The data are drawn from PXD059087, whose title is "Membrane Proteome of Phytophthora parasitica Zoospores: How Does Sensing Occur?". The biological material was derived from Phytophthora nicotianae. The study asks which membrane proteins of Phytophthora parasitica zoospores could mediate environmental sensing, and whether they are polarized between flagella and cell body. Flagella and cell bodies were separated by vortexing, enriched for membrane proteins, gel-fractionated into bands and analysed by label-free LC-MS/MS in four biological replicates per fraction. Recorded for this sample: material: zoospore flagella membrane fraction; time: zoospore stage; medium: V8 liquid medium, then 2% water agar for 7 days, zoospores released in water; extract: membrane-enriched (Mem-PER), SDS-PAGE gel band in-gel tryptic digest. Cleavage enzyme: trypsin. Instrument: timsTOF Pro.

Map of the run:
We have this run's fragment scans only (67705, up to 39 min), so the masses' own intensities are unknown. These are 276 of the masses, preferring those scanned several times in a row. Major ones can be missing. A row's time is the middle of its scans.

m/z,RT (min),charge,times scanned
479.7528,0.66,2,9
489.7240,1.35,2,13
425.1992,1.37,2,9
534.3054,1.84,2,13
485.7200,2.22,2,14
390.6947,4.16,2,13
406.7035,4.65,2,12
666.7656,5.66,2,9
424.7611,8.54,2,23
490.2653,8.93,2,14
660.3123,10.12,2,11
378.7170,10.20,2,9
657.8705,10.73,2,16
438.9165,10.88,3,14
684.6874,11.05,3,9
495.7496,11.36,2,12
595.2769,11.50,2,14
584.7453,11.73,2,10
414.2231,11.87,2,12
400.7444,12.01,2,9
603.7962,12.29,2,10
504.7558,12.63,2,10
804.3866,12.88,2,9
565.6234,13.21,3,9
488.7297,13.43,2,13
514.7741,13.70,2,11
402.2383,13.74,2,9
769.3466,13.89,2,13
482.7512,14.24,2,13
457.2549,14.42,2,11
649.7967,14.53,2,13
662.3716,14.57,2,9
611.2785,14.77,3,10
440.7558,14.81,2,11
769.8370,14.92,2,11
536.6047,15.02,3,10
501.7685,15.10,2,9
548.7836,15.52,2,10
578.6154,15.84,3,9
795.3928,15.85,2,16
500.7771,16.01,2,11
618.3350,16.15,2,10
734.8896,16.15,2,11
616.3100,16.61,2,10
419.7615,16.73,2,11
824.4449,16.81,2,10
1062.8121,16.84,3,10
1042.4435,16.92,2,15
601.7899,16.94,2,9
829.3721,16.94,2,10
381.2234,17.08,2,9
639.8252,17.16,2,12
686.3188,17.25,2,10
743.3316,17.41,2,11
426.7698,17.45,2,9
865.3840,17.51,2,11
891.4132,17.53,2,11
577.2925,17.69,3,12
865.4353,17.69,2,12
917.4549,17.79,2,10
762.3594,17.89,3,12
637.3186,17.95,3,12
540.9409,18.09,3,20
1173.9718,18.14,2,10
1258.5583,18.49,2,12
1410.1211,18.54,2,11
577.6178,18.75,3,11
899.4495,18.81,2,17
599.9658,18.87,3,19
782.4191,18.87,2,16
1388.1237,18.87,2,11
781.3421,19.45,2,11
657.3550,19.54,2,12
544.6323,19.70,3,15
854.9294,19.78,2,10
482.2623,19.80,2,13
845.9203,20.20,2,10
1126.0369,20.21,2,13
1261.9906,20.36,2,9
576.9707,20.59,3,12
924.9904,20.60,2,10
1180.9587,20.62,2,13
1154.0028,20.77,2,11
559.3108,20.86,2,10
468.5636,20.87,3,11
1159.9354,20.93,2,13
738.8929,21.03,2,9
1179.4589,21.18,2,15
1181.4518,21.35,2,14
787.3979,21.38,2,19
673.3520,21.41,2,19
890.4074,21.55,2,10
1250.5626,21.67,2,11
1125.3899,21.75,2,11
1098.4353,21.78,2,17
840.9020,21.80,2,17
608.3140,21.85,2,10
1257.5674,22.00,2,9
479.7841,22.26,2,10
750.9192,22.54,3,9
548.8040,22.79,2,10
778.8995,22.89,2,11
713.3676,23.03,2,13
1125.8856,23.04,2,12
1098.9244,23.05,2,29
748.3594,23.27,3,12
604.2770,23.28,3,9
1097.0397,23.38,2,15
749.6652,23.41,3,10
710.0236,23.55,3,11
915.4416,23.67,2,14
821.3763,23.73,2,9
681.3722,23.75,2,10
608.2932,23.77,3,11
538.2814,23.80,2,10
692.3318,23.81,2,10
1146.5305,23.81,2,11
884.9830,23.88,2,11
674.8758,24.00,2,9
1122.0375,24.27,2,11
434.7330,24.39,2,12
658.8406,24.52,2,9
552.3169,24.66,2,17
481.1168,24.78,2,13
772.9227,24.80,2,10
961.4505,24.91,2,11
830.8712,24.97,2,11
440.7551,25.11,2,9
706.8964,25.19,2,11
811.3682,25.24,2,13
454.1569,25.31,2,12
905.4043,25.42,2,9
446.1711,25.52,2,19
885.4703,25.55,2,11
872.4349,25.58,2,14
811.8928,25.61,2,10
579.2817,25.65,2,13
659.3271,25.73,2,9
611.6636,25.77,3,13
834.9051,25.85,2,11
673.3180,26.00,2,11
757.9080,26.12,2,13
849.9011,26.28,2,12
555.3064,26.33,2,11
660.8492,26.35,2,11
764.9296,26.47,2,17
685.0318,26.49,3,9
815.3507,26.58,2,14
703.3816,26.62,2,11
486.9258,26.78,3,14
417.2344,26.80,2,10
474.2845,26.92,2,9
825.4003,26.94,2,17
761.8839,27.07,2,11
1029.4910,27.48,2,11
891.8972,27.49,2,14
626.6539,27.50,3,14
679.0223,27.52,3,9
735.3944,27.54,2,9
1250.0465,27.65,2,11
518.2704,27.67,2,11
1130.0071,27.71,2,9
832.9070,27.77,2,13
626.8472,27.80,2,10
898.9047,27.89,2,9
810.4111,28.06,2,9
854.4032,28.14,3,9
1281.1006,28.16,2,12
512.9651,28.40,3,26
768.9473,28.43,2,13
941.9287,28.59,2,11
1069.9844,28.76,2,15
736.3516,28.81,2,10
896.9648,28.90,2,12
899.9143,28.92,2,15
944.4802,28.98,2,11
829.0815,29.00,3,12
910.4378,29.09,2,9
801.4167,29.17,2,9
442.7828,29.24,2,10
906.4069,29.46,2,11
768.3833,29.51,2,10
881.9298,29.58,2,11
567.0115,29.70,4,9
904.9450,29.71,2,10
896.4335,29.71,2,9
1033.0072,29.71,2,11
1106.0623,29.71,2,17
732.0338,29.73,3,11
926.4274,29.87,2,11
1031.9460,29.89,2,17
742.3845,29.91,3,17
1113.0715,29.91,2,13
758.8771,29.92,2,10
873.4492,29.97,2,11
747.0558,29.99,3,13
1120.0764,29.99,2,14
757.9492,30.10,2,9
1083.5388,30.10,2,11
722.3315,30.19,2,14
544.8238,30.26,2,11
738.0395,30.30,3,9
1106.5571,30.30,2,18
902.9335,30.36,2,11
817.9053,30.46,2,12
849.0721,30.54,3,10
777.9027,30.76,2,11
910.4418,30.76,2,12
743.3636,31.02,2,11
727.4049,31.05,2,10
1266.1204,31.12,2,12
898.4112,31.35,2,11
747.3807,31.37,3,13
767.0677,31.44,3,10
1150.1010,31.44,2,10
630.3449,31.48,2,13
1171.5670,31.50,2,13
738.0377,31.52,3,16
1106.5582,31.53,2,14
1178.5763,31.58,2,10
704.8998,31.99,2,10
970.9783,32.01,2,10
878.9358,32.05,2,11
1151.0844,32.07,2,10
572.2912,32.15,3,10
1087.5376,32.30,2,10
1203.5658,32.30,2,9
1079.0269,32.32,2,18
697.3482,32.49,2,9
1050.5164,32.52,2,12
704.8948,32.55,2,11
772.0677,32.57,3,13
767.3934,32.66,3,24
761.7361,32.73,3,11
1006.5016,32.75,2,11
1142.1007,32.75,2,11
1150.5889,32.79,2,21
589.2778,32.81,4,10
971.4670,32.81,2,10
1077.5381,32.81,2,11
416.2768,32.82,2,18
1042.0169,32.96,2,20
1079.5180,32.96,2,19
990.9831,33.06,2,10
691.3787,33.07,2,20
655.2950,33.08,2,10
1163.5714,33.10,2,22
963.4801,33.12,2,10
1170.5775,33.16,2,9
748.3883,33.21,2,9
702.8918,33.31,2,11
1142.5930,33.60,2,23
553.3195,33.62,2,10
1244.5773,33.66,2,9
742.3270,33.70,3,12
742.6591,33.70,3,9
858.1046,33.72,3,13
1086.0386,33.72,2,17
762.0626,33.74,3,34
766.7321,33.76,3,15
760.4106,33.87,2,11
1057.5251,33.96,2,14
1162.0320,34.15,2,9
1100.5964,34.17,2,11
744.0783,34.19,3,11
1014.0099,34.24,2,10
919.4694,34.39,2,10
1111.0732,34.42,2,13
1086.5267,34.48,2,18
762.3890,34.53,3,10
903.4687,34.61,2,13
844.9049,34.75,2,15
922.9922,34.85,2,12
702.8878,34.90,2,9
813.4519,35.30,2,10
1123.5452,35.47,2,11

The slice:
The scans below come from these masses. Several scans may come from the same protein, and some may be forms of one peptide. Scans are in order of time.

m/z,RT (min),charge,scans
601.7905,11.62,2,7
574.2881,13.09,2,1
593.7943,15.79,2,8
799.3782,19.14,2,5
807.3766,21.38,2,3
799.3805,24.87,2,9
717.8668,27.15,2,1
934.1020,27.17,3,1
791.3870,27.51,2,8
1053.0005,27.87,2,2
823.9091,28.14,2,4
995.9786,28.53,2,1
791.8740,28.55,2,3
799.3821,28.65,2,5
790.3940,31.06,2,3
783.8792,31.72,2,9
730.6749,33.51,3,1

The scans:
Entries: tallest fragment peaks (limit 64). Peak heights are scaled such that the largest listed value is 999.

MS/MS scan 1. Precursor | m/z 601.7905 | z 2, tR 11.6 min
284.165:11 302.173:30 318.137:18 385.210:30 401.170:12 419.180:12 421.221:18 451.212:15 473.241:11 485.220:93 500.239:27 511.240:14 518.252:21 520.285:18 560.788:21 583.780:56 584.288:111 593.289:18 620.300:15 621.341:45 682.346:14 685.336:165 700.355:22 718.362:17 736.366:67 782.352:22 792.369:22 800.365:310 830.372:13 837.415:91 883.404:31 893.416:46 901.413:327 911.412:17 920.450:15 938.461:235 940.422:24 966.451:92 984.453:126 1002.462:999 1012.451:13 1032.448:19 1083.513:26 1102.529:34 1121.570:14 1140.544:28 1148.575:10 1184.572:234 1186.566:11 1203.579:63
Assigned peaks:
284.165 b3-H2O
302.173 b3
385.210 b4-H2O
419.180 int TTDT
421.221 y3-CH4SO
451.212 y7(2+)
485.220 y3
500.239 b5-H2O
518.252 b5
584.288 y4
621.341 y5-CH4SO
685.336 y5
700.355 b7-H2O
718.362 b7
736.366 y6-CH4SO
782.352 y6-H2O
800.365 y6
837.415 y7-CH4SO
883.404 y7-H2O
901.413 y7
938.461 y8-CH4SO
984.453 y8-H2O
1002.462 y8
1083.513 y9-H2O
Top hit: TVTTDTVYM[+15.9949]R
Match probability: 0.99
From: Uncharacterized protein (AM587_10017768, A0A0W8BZQ0)

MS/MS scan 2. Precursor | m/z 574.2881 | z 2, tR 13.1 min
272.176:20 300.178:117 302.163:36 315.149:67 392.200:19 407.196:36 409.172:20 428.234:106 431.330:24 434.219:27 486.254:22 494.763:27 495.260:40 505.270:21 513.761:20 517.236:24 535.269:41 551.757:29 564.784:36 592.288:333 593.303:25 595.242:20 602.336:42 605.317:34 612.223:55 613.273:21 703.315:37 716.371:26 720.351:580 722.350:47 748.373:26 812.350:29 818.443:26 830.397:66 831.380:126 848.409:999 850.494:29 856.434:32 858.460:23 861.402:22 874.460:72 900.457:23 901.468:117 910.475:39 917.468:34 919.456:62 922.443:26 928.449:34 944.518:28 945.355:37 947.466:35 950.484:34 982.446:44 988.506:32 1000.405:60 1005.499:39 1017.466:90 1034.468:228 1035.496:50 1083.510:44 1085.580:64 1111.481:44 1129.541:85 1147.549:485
Assigned peaks:
272.176 a2
300.178 b2
315.149 int WQ
428.234 b3
434.219 y3
535.269 y4
592.288 y5
703.315 y6-NH3
720.351 y6
830.397 y7-H2O
831.380 y7-NH3
848.409 y7
1017.466 y8-NH3
1034.468 y8
Top hit: LWQQGTC[+57.0215]VR
Match probability: 0.99
From: Uncharacterized protein (AM587_10017768, A0A0W8BZQ0)

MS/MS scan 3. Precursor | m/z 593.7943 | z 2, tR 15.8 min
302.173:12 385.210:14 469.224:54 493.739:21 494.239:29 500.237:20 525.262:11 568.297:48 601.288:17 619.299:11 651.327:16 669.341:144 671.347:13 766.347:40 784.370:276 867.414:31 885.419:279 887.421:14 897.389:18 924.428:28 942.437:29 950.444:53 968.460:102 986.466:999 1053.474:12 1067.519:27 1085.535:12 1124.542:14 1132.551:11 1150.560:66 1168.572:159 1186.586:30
Relative to scan 1, this peptide measures about 15.99 Da lighter. Shared peaks include that scan's b3. Moved by the same mass: scan 1's y3 to 469.224, y4 to 568.297, y5 to 669.341, y6 to 784.370, y7 to 885.419.
Assigned peaks:
302.173 b3
385.210 b4-H2O
469.224 y3
493.739 y8(2+)
500.237 b5-H2O
568.297 y4
601.288 b6-H2O
619.299 b6
651.327 y5-H2O
669.341 y5
784.370 y6
867.414 y7-H2O
885.419 y7
968.460 y8-H2O
986.466 y8
1067.519 y9-H2O
1085.535 y9
1186.586 p
Top hit: TVTTDTVYMR
Match probability: 0.99
From: Uncharacterized protein (AM587_10017768, A0A0W8BZQ0)

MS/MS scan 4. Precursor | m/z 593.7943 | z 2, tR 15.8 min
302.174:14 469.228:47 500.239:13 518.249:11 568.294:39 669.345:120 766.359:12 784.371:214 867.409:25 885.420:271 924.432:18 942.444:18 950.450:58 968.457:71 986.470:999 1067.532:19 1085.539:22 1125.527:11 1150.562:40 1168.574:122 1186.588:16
Same precursor as scan 3 and at about the same time. Shared peaks include scan 3's b3, y3, y4, y5, y6, y7, y8 and y9.
Assigned peaks:
302.174 b3
469.228 y3
500.239 b5-H2O
518.249 b5
568.294 y4
669.345 y5
766.359 y6-H2O
784.371 y6
867.409 y7-H2O
885.420 y7
968.457 y8-H2O
986.470 y8
1067.532 y9-H2O
1085.539 y9
1186.588 p
Top hit: TVTTDTVYMR
Match probability: 0.99
From: Uncharacterized protein (AM587_10017768, A0A0W8BZQ0)

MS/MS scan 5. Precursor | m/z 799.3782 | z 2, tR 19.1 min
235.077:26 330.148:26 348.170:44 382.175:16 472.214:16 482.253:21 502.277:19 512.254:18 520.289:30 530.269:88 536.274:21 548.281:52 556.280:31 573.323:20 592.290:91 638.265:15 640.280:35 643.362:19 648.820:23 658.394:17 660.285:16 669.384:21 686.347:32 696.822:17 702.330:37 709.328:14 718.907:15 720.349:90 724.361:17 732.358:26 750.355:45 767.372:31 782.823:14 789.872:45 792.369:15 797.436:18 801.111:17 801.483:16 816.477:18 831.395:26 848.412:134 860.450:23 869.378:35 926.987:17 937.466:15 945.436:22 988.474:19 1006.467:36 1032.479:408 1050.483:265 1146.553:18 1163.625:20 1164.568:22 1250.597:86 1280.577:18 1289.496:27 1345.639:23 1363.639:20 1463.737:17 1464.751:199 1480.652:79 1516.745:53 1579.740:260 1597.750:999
Compared with scan 2, this peptide measures about 450.18 Da heavier. Recurring here: scan 2's y5, y6 and y7. Shifted by that mass: scan 2's b2 to 750.355 (b6 here).
Assigned peaks:
235.077 b2
330.148 b3-H2O
530.269 b5-H2O
548.281 b5
592.290 y5
702.330 y6-H2O
720.349 y6
750.355 b6
848.412 y7
988.474 b8-H2O
1006.467 b8
1032.479 y8-H2O
1050.483 y8
1146.553 y9-NH3
1250.597 y10
1597.750 p
Top hit: M[+15.9949]SLSLW[+15.9949]QQGTC[+57.0215]VR
Match probability: 0.90
From: Uncharacterized protein (AM587_10017768, A0A0W8BZQ0)

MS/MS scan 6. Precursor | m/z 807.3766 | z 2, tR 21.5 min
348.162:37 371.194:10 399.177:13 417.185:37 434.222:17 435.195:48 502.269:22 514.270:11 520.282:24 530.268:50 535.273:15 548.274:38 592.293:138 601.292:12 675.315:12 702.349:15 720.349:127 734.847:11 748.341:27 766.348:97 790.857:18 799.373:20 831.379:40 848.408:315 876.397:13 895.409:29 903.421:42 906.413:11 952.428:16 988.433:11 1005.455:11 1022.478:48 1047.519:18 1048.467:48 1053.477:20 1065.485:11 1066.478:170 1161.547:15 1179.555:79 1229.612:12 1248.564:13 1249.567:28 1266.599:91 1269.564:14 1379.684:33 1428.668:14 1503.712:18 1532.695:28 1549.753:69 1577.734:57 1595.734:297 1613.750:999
Compared with scan 5, this peptide measures about 16.00 Da heavier. Shared peaks include scan 5's b5, y5, y6 and y7. Shifted by that mass: scan 5's b6 to 766.348, b8 to 1022.478, y8 to 1066.478, y10 to 1266.599.
Assigned peaks:
348.162 b3
371.194 b4-CH4SO
417.185 b4-H2O
434.222 y3
435.195 b4
520.282 a5
530.268 b5-H2O
535.273 y4
548.274 b5
592.293 y5
702.349 y6-H2O
720.349 y6
748.341 b6-H2O
766.348 b6
831.379 y7-NH3
848.408 y7
876.397 b7-H2O
1005.455 b8-NH3
1022.478 b8
1048.467 y8-H2O
1066.478 y8
1161.547 y9-H2O
1179.555 y9
1249.567 y10-NH3
1266.599 y10
1379.684 y11
1613.750 p
Top hit: M[+15.9949]SLSLW[+31.9898]QQGTC[+57.0215]VR
Match probability: 0.90
From: Uncharacterized protein (AM587_10017768, A0A0W8BZQ0)

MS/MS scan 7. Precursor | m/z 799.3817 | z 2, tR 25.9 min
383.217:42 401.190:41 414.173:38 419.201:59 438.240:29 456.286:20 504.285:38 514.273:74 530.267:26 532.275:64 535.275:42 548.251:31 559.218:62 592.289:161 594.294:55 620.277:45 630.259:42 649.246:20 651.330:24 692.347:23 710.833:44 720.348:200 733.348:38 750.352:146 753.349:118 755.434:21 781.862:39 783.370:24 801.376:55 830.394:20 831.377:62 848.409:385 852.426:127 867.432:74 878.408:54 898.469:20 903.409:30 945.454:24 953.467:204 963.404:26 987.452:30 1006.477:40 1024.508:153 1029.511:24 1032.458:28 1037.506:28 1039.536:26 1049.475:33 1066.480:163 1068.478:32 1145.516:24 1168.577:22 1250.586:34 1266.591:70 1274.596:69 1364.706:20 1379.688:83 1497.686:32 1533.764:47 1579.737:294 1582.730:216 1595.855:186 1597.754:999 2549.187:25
Relative to scan 6, the neutral mass is about 15.99 Da lighter. Recurring here: that scan's y4, y5, y6, y7, y8, y10 and y11. Shifted by that mass: scan 6's b4 to 419.201, b5 to 532.275, b6 to 750.352, b8 to 1006.477.
Assigned peaks:
401.190 b4-H2O
419.201 b4
504.285 a5
514.273 b5-H2O
532.275 b5
535.275 y4
592.289 y5
720.348 y6
750.352 b6
830.394 y7-H2O
831.377 y7-NH3
848.409 y7
878.408 b7
1006.477 b8
1066.480 y8
1266.591 y10
1379.688 y11
1597.754 p
Top hit: MSLSLW[+31.9898]QQGTC[+57.0215]VR
Match probability: 0.90
From: Uncharacterized protein (AM587_10017768, A0A0W8BZQ0)

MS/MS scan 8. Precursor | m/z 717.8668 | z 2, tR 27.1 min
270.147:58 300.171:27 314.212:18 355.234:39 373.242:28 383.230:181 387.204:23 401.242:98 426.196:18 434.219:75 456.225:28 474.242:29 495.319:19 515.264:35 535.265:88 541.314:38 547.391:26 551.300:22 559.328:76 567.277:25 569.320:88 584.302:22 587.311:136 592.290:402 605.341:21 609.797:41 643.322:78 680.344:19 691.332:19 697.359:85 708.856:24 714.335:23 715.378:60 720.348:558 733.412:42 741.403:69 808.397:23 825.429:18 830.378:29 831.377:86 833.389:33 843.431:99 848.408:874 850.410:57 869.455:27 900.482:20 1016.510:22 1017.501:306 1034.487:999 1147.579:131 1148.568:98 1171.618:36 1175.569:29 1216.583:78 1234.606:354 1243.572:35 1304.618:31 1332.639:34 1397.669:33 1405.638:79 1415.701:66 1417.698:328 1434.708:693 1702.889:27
Relative to scan 2, the neutral mass is about 287.16 Da heavier. Recurring here: scan 2's y3, y4, y5, y6, y7 and y8. Moved by the same mass: that scan's b3 to 715.378 (b6 here).
Assigned peaks:
270.147 b3-H2O
300.171 int LW
383.230 b4-H2O
387.204 int SLW
401.242 b4
434.219 y3
515.264 int SLWQ
535.265 y4
592.290 y5
697.359 b6-H2O
708.856 p-H2O(2+)
715.378 b6
720.348 y6
825.429 b7-H2O
831.377 y7-NH3
843.431 b7
848.408 y7
1034.487 y8
1147.579 y9
1216.583 y10-H2O
1234.606 y10
1243.572 b11-NH3
Top hit: SLSLWQQGTC[+57.0215]VR
Match probability: 0.99
From: Uncharacterized protein (AM587_10017768, A0A0W8BZQ0)

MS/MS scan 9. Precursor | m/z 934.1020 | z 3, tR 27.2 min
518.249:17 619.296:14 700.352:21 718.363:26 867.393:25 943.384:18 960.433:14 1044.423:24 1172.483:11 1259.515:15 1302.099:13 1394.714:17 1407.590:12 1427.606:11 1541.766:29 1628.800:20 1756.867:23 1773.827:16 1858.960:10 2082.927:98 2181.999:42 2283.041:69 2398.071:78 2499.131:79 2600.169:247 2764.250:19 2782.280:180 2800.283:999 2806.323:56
Against scan 1, the neutral mass is about 1597.72 Da heavier. The peaks in common include that scan's b5 and b7. Shifted by that mass: scan 1's y3 to 2082.927 (y18 here), y4 to 2181.999 (y19 here), y5 to 2283.041 (y20 here), y6 to 2398.071 (y21 here), y7 to 2499.131 (y22 here).
Assigned peaks:
518.249 b5
619.296 b6
700.352 b7-H2O
718.363 b7
867.393 y23(3+)
943.384 y8
960.433 y17(2+)
1044.423 y9
1172.483 y11
1259.515 y12
1394.714 b12
1541.766 b13
1628.800 b14
1756.867 b16
2082.927 y18
2181.999 y19
2283.041 y20
2398.071 y21
2499.131 y22
2600.169 y23
2800.283 p
Top hit: TVTTDTVYM[+15.9949]RPIFSGATDNSNLDHE
Match probability: 0.85
Competing matches: TVTTDTVYMRP[+15.9949]IFSGATDNSNLDHE, probability 0.10
From: Uncharacterized protein (AM587_10017768, A0A0W8BZQ0)

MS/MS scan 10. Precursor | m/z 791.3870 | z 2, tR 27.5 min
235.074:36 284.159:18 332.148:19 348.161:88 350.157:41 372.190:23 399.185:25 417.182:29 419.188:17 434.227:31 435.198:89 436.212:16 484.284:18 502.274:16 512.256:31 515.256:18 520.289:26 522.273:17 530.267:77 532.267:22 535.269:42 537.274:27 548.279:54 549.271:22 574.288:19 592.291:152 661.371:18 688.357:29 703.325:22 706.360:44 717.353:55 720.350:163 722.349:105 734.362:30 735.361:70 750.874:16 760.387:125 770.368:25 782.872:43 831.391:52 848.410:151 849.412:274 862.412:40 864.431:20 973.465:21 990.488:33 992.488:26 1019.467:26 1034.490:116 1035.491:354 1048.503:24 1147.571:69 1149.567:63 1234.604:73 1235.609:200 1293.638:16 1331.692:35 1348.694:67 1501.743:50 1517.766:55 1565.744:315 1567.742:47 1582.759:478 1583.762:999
Against scan 5, the neutral mass is about 15.98 Da lighter. The peaks in common include scan 5's b2, b5, y5, y6 and y7. Shifted by that mass: scan 5's b6 to 734.362, b8 to 990.488, y8 to 1034.490, y10 to 1234.604.
Assigned peaks:
235.074 b2
348.161 b3
417.182 b4-H2O
434.227 y3
435.198 b4
530.267 b5-H2O
535.269 y4
548.279 b5
574.288 y9(2+)
592.291 y5
703.325 y6-NH3
706.360 a6
720.350 y6
734.362 b6
782.872 p-NH3(2+)
831.391 y7-NH3
848.410 y7
862.412 b7
973.465 b8-NH3
990.488 b8
1034.490 y8
1147.571 y9
1234.604 y10
Top hit: M[+15.9949]SLSLWQQGTC[+57.0215]VR
Match probability: 0.99
From: Uncharacterized protein (AM587_10017768, A0A0W8BZQ0)

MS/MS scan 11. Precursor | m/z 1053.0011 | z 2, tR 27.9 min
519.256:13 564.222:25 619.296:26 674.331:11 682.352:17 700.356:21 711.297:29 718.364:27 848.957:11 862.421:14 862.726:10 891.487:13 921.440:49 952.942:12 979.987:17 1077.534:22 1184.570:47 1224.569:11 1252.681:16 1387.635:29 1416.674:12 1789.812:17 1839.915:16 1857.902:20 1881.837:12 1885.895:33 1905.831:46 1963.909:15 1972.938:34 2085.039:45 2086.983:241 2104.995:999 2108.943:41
Against scan 9, this peptide measures about 695.30 Da lighter. The peaks in common include that scan's b6 and b7. Shifted by that mass: that scan's y12 to 564.222 (y6 here), y18 to 1387.635 (y12 here).
Assigned peaks:
564.222 y6
619.296 b6
700.356 b7-H2O
711.297 y7
718.364 b7
921.440 y9
952.942 y17(2+)
1077.534 y10
1184.570 b10
1224.569 y11
1387.635 y12
1839.915 b17-H2O
1857.902 b17
1972.938 b18
2104.995 p
Top hit: TVTTDTVYM[+15.9949]RPIFSGATDN
Match probability: 0.99
From: Uncharacterized protein (AM587_10017768, A0A0W8BZQ0)

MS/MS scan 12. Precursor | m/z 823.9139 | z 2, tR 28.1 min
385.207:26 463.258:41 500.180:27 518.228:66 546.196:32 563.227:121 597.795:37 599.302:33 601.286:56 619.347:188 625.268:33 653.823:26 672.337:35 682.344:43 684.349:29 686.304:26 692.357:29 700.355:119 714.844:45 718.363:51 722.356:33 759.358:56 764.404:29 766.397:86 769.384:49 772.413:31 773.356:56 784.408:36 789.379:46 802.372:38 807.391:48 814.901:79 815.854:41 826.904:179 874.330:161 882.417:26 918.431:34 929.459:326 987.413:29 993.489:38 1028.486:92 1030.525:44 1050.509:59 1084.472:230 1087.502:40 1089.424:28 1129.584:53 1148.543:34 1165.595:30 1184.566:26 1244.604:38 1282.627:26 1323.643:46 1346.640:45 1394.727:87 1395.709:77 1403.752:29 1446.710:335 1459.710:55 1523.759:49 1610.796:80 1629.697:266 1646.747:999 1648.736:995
Compared with scan 1, the neutral mass is about 444.25 Da heavier. Recurring here: that scan's b7. Moved by the same mass: scan 1's y3 to 929.459 (y7 here), y5 to 1129.584 (y9 here), y6 to 1244.604 (y10 here), y8 to 1446.710 (y12 here).
Assigned peaks:
385.207 b4-H2O
463.258 y4
601.286 b6-H2O
700.355 b7-H2O
714.844 y12-H2O(2+)
718.363 b7
766.397 y6
814.901 p-H2O(2+)
929.459 y7
1129.584 y9
1184.566 b10
1244.604 y10
1446.710 y12
1523.759 b13-H2O
Top hit: TVTTDTVYM[+15.9949]RPIFS
Match probability: 0.99
From: Uncharacterized protein (AM587_10017768, A0A0W8BZQ0)

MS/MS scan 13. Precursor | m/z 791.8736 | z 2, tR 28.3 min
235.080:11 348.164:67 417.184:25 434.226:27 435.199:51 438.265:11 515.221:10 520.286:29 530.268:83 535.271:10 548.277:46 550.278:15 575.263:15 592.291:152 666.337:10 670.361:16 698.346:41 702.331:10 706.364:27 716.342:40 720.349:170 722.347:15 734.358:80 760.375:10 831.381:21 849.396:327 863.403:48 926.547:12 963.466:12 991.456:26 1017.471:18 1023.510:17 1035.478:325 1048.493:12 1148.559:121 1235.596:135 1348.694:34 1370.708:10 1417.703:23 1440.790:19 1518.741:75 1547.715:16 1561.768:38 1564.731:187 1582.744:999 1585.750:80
Relative to scan 10, this peptide measures about 0.97 Da heavier. Recurring here: that scan's b3, b4, b5, b6, y3, y4, y5 and y6. Moved by the same mass: scan 10's b7 to 863.403, b8 to 991.456, y7 to 849.396, y8 to 1035.478, y9 to 1148.559.
Assigned peaks:
235.080 b2
348.164 b3
417.184 b4-H2O
434.226 y3
435.199 b4
520.286 a5
530.268 b5-H2O
535.271 y4
548.277 b5
575.263 y5-NH3
592.291 y5
666.337 y11-NH3(2+)
670.361 b6-CH4SO
702.331 y6-H2O
706.364 a6
716.342 b6-H2O
720.349 y6
734.358 b6
831.381 y7-H2O
849.396 y7
863.403 b7
963.466 a8
991.456 b8
1017.471 y8-H2O
1035.478 y8
1048.493 b9
1148.559 y9
1235.596 y10
1348.694 y11
1417.703 y12-H2O
1582.744 p
Top hit: M[+15.9949]SLSLWQ[+0.9840]QGTC[+57.0215]VR
Match probability: 0.99
From: Uncharacterized protein (AM587_10017768, A0A0W8BZQ0)

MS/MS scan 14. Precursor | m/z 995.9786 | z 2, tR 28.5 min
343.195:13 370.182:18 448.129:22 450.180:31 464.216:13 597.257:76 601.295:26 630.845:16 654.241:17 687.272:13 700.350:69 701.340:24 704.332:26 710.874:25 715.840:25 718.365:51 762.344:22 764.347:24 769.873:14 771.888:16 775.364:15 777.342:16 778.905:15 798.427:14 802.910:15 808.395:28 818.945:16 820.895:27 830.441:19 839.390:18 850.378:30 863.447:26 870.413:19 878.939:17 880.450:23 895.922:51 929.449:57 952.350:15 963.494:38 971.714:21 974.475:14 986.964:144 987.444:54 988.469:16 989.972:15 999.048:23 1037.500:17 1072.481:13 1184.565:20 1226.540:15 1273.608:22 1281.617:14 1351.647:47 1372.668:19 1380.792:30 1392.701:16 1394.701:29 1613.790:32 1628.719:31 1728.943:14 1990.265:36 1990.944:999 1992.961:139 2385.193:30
Relative to scan 11, the neutral mass is about 114.04 Da lighter. Shared peaks include that scan's b7 and b10. Moved by the same mass, divided by the ion's charge: scan 11's y6 to 450.180 (y5 here), y7 to 597.257 (y6 here), y10 to 963.494 (y9 here), y12 to 1273.608 (y11 here), y17(2+) to 895.922 (y16(2+) here).
Assigned peaks:
450.180 y5
597.257 y6
700.350 b7-H2O
718.365 b7
870.413 b16-NH3(2+)
878.939 b16(2+)
895.922 y16(2+)
929.449 b17(2+)
963.494 y9
986.964 p-H2O(2+)
1184.565 b10
1273.608 y11
1281.617 b11
1372.668 y12
1394.701 b12
1990.944 p
Top hit: TVTTDTVYM[+15.9949]RPIFSGATD
Match probability: 0.99
From: Uncharacterized protein (AM587_10017768, A0A0W8BZQ0)

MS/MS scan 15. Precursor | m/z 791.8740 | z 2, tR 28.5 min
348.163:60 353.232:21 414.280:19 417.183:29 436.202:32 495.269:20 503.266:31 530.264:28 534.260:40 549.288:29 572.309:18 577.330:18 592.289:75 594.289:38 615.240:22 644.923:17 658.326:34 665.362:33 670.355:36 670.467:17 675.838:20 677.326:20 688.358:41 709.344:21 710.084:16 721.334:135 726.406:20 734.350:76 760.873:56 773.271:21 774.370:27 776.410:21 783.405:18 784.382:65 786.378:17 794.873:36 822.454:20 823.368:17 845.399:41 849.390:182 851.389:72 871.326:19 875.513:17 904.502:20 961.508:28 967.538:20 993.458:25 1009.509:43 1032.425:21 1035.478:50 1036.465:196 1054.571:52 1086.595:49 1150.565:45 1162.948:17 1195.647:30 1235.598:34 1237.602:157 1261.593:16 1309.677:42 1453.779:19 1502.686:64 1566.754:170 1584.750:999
The same precursor as scan 13 and at about the same time. A modification may sit on another residue here, which would move the fragments between the two sites. Recurring here: that scan's b3, b6, y5, y7, y8 and y10.
Assigned peaks:
348.163 b3
417.183 b4-H2O
530.264 b5-H2O
592.289 y5
670.355 b6-CH4SO
709.344 y12-H2O(2+)
721.334 y6
734.350 b6
845.399 b7-NH3
849.390 y7
1035.478 y8
1235.598 y10
Top hit: M[+15.9949]SLSLWQQ[+0.9840]GTC[+57.0215]VR
Match probability: 0.80
From: Uncharacterized protein (AM587_10017768, A0A0W8BZQ0), if the peptide is right

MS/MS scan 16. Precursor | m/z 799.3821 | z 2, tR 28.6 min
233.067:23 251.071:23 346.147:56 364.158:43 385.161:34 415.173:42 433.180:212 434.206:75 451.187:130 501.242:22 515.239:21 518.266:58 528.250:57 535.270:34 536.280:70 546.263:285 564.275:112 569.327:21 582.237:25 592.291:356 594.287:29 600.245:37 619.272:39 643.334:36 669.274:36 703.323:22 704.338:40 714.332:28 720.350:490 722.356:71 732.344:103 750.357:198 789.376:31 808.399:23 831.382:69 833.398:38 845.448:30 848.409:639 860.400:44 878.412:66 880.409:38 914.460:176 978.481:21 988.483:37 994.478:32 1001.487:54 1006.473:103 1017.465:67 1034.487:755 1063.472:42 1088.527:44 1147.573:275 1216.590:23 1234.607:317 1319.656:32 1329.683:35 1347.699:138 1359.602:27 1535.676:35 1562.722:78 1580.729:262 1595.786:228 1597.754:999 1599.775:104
The same precursor as scan 7, but 3 min later. A modification may sit on another residue here, which would move the fragments between the two sites. Shared peaks include that scan's b6, b7, b8, y4, y5, y6 and y7.
Assigned peaks:
251.071 b2
346.147 b3-H2O
364.158 b3
433.180 b4-H2O
451.187 b4
535.270 y4
536.280 a5
546.263 b5-H2O
564.275 b5
592.291 y5
703.323 y6-NH3
720.350 y6
722.356 a6
732.344 b6-H2O
750.357 b6
831.382 y7-NH3
848.409 y7
860.400 b7-H2O
878.412 b7
978.481 a8
1006.473 b8
1017.465 y8-NH3
1034.487 y8
1147.573 y9
1216.590 y10-H2O
1234.607 y10
1329.683 y11-H2O
1347.699 y11
1597.754 p
Top hit: M[+31.9898]SLSLWQQGTC[+57.0215]VR
Match probability: 0.90
From: Uncharacterized protein (AM587_10017768, A0A0W8BZQ0)

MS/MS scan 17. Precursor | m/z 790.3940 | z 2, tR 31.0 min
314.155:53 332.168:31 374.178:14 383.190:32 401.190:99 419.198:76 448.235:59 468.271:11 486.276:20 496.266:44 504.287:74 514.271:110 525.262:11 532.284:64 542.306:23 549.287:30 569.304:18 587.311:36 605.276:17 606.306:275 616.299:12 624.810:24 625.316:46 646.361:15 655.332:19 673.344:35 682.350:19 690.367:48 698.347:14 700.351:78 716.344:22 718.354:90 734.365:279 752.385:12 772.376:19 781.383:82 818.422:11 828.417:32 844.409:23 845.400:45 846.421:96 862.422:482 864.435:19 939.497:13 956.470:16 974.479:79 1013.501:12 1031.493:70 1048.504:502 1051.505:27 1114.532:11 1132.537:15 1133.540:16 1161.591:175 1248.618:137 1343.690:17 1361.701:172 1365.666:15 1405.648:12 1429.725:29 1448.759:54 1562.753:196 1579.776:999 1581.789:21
Compared with scan 7, the neutral mass is about 17.98 Da lighter. The peaks in common include that scan's b4 and b5. Shifted by that mass: scan 7's y8 to 1048.504, y10 to 1248.618, y11 to 1361.701.
Assigned peaks:
314.155 b3-H2O
332.168 b3
401.190 b4-H2O
419.198 b4
448.235 y3
504.287 a5
514.271 b5-H2O
532.284 b5
549.287 y4
606.306 y5
616.299 y10-NH3(2+)
624.810 y10(2+)
690.367 a6
700.351 b6-H2O
716.344 y6-H2O
718.354 b6
734.365 y6
781.383 p-H2O(2+)
818.422 a7
828.417 b7-H2O
844.409 y7-H2O
845.400 y7-NH3
846.421 b7
862.422 y7
956.470 b8-H2O
974.479 b8
1013.501 b9-H2O
1031.493 b9
1048.504 y8
1114.532 b10-H2O
1132.537 b10
1133.540 b10 13C
1161.591 y9
1248.618 y10
1343.690 y11-H2O
1361.701 y11
1405.648 b12
1448.759 y12
1579.776 p
Top hit: MSLSLWQQGTC[+71.0371]VR
Match probability: 0.70
From: Uncharacterized protein (AM587_10017768, A0A0W8BZQ0), if the peptide is right

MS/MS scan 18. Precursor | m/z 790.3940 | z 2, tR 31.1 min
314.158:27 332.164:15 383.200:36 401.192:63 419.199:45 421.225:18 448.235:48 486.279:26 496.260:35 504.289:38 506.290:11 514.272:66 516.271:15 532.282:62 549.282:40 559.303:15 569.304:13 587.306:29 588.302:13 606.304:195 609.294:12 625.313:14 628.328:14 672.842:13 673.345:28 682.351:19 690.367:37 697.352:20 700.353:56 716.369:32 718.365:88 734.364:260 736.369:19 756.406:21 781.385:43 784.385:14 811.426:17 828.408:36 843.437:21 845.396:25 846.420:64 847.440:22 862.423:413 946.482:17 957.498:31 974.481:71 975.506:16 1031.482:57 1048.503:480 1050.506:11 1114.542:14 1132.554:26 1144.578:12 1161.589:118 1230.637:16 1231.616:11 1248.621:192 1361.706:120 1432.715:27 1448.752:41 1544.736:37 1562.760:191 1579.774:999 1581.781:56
Compared with scan 7, this peptide measures about 17.98 Da lighter. Recurring here: scan 7's b4 and b5. Moved by the same mass: scan 7's y8 to 1048.503, y10 to 1248.621, y11 to 1361.706.
Assigned peaks:
314.158 b3-H2O
332.164 b3
419.199 b4
448.235 y3
504.289 a5
514.272 b5-H2O
532.282 b5
549.282 y4
606.304 y5
672.842 y11-NH3(2+)
690.367 a6
700.353 b6-H2O
718.365 b6
734.364 y6
781.385 p-H2O(2+)
828.408 b7-H2O
845.396 y7-NH3
846.420 b7
862.423 y7
946.482 a8
974.481 b8
1048.503 y8
1114.542 b10-H2O
1132.554 b10
1161.589 y9
1248.621 y10
1361.706 y11
1579.774 p
Top hit: MSLSLWQQGTC[+71.0371]VR
Match probability: 0.70
From: Uncharacterized protein (AM587_10017768, A0A0W8BZQ0), if the peptide is right

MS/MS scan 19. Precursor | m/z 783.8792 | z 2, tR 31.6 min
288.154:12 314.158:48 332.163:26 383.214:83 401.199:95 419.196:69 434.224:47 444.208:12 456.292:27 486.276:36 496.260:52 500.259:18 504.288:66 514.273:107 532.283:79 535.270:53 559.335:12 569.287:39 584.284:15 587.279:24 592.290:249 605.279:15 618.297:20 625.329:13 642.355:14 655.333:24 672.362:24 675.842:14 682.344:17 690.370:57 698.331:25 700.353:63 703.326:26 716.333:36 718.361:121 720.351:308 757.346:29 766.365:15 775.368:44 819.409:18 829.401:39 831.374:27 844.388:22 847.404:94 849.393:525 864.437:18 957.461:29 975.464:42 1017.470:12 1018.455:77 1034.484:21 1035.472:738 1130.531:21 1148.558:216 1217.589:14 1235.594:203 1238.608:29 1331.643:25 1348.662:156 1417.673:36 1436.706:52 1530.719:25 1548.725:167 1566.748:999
Against scan 13, this peptide measures about 15.99 Da lighter. Recurring here: that scan's y3, y4, y5, y6, y7, y8, y9 and y10. Shifted by that mass: that scan's b5 to 532.283, b6 to 718.361, b7 to 847.404, b8 to 975.464.
Assigned peaks:
288.154 int SLS
314.158 b3-H2O
332.163 b3
419.196 b4
434.224 y3
504.288 a5
514.273 b5-H2O
532.283 b5
535.270 y4
592.290 y5
618.297 y10(2+)
690.370 a6
700.353 b6-H2O
703.326 y6-NH3
718.361 b6
720.351 y6
775.368 p-NH3(2+)
819.409 a7
829.401 b7-H2O
831.374 y7-H2O
847.404 b7
849.393 y7
957.461 b8-H2O
975.464 b8
1017.470 y8-H2O
1018.455 y8-NH3
1035.472 y8
1130.531 y9-H2O
1148.558 y9
1217.589 y10-H2O
1235.594 y10
1331.643 y11-NH3
1348.662 y11
1566.748 p
Top hit: MSLSLWQ[+0.9840]QGTC[+57.0215]VR
Match probability: 0.99
From: Uncharacterized protein (AM587_10017768, A0A0W8BZQ0)

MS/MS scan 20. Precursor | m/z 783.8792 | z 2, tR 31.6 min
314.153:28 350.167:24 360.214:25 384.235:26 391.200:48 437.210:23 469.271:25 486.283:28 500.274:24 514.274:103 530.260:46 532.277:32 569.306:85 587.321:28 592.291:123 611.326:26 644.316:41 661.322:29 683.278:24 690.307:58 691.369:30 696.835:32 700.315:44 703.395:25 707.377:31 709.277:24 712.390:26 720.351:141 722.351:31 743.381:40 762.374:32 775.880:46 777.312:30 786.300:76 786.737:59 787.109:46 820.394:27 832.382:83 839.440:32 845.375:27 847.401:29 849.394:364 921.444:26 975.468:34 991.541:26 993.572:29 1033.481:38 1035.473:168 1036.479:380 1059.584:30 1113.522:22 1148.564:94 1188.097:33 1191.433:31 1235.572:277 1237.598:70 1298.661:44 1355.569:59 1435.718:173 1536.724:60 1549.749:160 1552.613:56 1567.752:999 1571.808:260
The same precursor as scan 19 and at about the same time. Shared peaks include scan 19's b7, b8, y5, y6, y7, y8, y9 and y10.
Assigned peaks:
314.153 b3-H2O
514.274 b5-H2O
532.277 b5
592.291 y5
720.351 y6
832.382 y7-NH3
847.401 b7
849.394 y7
975.468 b8
1035.473 y8
1148.564 y9
1235.572 y10
1435.718 y12
Top hit: MSLSLWQ[+0.9840]QGTC[+57.0215]VR
Match probability: 0.99
From: Uncharacterized protein (AM587_10017768, A0A0W8BZQ0)

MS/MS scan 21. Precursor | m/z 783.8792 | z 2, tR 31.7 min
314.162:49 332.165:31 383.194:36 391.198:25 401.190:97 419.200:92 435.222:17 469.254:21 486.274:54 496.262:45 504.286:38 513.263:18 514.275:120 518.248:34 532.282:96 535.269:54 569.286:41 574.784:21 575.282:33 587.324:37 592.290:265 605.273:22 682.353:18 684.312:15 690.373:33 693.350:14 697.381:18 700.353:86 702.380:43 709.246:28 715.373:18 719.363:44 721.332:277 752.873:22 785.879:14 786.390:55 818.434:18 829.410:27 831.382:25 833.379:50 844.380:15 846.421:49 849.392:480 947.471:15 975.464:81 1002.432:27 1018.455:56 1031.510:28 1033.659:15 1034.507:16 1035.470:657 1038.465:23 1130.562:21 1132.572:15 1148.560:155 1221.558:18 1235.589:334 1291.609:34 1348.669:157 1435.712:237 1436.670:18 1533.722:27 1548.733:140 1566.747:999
The same precursor as scan 19 and at about the same time. A modification may sit on another residue here, which would move the fragments between the two sites. Shared peaks include that scan's b8, y4, y5, y7, y8, y9, y10 and y11.
Assigned peaks:
332.165 b3
401.190 b4-H2O
419.200 b4
504.286 a5
514.275 b5-H2O
532.282 b5
535.269 y4
574.784 y9(2+)
592.290 y5
700.353 b6-H2O
721.332 y6
831.382 y7-H2O
846.421 b7
849.392 y7
947.471 a8
975.464 b8
1018.455 y8-NH3
1035.470 y8
1148.560 y9
1235.589 y10
1348.669 y11
1435.712 y12
1566.747 p
Top hit: MSLSLWQQ[+0.9840]GTC[+57.0215]VR
Match probability: 0.99
From: Uncharacterized protein (AM587_10017768, A0A0W8BZQ0)

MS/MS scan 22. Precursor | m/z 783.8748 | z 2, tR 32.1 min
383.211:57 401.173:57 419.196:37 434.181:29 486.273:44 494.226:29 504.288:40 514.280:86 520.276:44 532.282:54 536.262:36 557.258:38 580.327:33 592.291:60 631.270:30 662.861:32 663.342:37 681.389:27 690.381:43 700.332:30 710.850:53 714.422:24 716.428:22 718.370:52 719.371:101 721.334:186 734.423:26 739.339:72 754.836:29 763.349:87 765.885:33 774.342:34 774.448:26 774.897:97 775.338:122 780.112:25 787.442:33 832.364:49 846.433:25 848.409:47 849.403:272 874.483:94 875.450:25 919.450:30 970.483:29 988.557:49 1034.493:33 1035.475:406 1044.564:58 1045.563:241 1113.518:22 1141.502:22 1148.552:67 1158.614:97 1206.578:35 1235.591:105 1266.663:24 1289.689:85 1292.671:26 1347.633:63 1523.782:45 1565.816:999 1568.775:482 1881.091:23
Same precursor as scan 19. A modification may sit on another residue here, which would move the fragments between the two sites. The peaks in common include scan 19's b4, b5, b6, y5, y7, y8, y9 and y10.
Assigned peaks:
419.196 b4
504.288 a5
514.280 b5-H2O
532.282 b5
592.291 y5
718.370 b6
721.334 y6
832.364 y7-NH3
846.433 b7
849.403 y7
1035.475 y8
1148.552 y9
1235.591 y10
Top hit: MSLSLWQQ[+0.9840]GTC[+57.0215]VR
Match probability: 0.99
From: Uncharacterized protein (AM587_10017768, A0A0W8BZQ0)

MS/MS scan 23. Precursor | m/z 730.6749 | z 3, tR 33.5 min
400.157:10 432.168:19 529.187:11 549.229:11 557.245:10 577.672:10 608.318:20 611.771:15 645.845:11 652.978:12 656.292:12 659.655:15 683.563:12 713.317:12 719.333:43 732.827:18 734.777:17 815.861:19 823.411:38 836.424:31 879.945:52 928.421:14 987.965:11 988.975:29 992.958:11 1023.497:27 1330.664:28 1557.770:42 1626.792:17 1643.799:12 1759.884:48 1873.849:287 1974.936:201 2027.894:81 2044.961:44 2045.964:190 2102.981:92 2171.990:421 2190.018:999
Assigned peaks:
432.168 b5
529.187 b6-NH3
608.318 y9(2+)
732.827 b14-H2O(2+)
836.424 y6
928.421 y15-H2O(2+)
987.965 y16(2+)
1023.497 y17(2+)
1330.664 y10
1557.770 y12
1626.792 y13-H2O
1873.849 y15
1974.936 y16
2045.964 y17
2102.981 y18
2190.018 p
Top hit: SGATDNSNLDHEIQFWIDK
Match probability: 0.99
From: Uncharacterized protein (AM587_10017768, A0A0W8BZQ0)

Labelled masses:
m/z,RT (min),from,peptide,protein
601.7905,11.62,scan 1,TVTTDTVYM[+15.9949]R,Uncharacterized protein (A0A0W8BZQ0)
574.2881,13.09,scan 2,LWQQGTC[+57.0215]VR,Uncharacterized protein (A0A0W8BZQ0)
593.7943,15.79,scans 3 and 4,TVTTDTVYMR,Uncharacterized protein (A0A0W8BZQ0)
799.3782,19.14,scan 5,M[+15.9949]SLSLW[+15.9949]QQGTC[+57.0215]VR,Uncharacterized protein (A0A0W8BZQ0)
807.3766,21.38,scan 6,M[+15.9949]SLSLW[+31.9898]QQGTC[+57.0215]VR,Uncharacterized protein (A0A0W8BZQ0)
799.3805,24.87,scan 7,MSLSLW[+31.9898]QQGTC[+57.0215]VR,Uncharacterized protein (A0A0W8BZQ0)
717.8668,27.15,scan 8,SLSLWQQGTC[+57.0215]VR,Uncharacterized protein (A0A0W8BZQ0)
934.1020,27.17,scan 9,TVTTDTVYM[+15.9949]RPIFSGATDNSNLDHE (site uncertain),Uncharacterized protein (A0A0W8BZQ0)
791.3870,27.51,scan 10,M[+15.9949]SLSLWQQGTC[+57.0215]VR,Uncharacterized protein (A0A0W8BZQ0)
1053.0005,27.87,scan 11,TVTTDTVYM[+15.9949]RPIFSGATDN,Uncharacterized protein (A0A0W8BZQ0)
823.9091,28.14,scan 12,TVTTDTVYM[+15.9949]RPIFS,Uncharacterized protein (A0A0W8BZQ0)
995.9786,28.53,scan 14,TVTTDTVYM[+15.9949]RPIFSGATD,Uncharacterized protein (A0A0W8BZQ0)
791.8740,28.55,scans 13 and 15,M[+15.9949]SLSLWQ[+0.9840]QGTC[+57.0215]VR,Uncharacterized protein (A0A0W8BZQ0)
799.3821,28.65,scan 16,M[+31.9898]SLSLWQQGTC[+57.0215]VR,Uncharacterized protein (A0A0W8BZQ0)
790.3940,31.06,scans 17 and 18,MSLSLWQQGTC[+71.0371]VR (uncertain),"Uncharacterized protein (A0A0W8BZQ0), if the peptide is right"
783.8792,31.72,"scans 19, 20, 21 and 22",MSLSLWQQ[+0.9840]GTC[+57.0215]VR,Uncharacterized protein (A0A0W8BZQ0)
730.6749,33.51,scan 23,SGATDNSNLDHEIQFWIDK,Uncharacterized protein (A0A0W8BZQ0)

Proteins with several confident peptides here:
- Scans 1, 2, 3, 4, 5, 6, 7, 8, 9, 10, 11, 12, 13, 14, 16, 19, 20, 21, 22 and 23: 9 peptides of Uncharacterized protein (AM587_10017768, A0A0W8BZQ0). These scans cover residues 126-138 and 146-177 of its 245 residues. Scans 15, 17 and 18 may belong here too.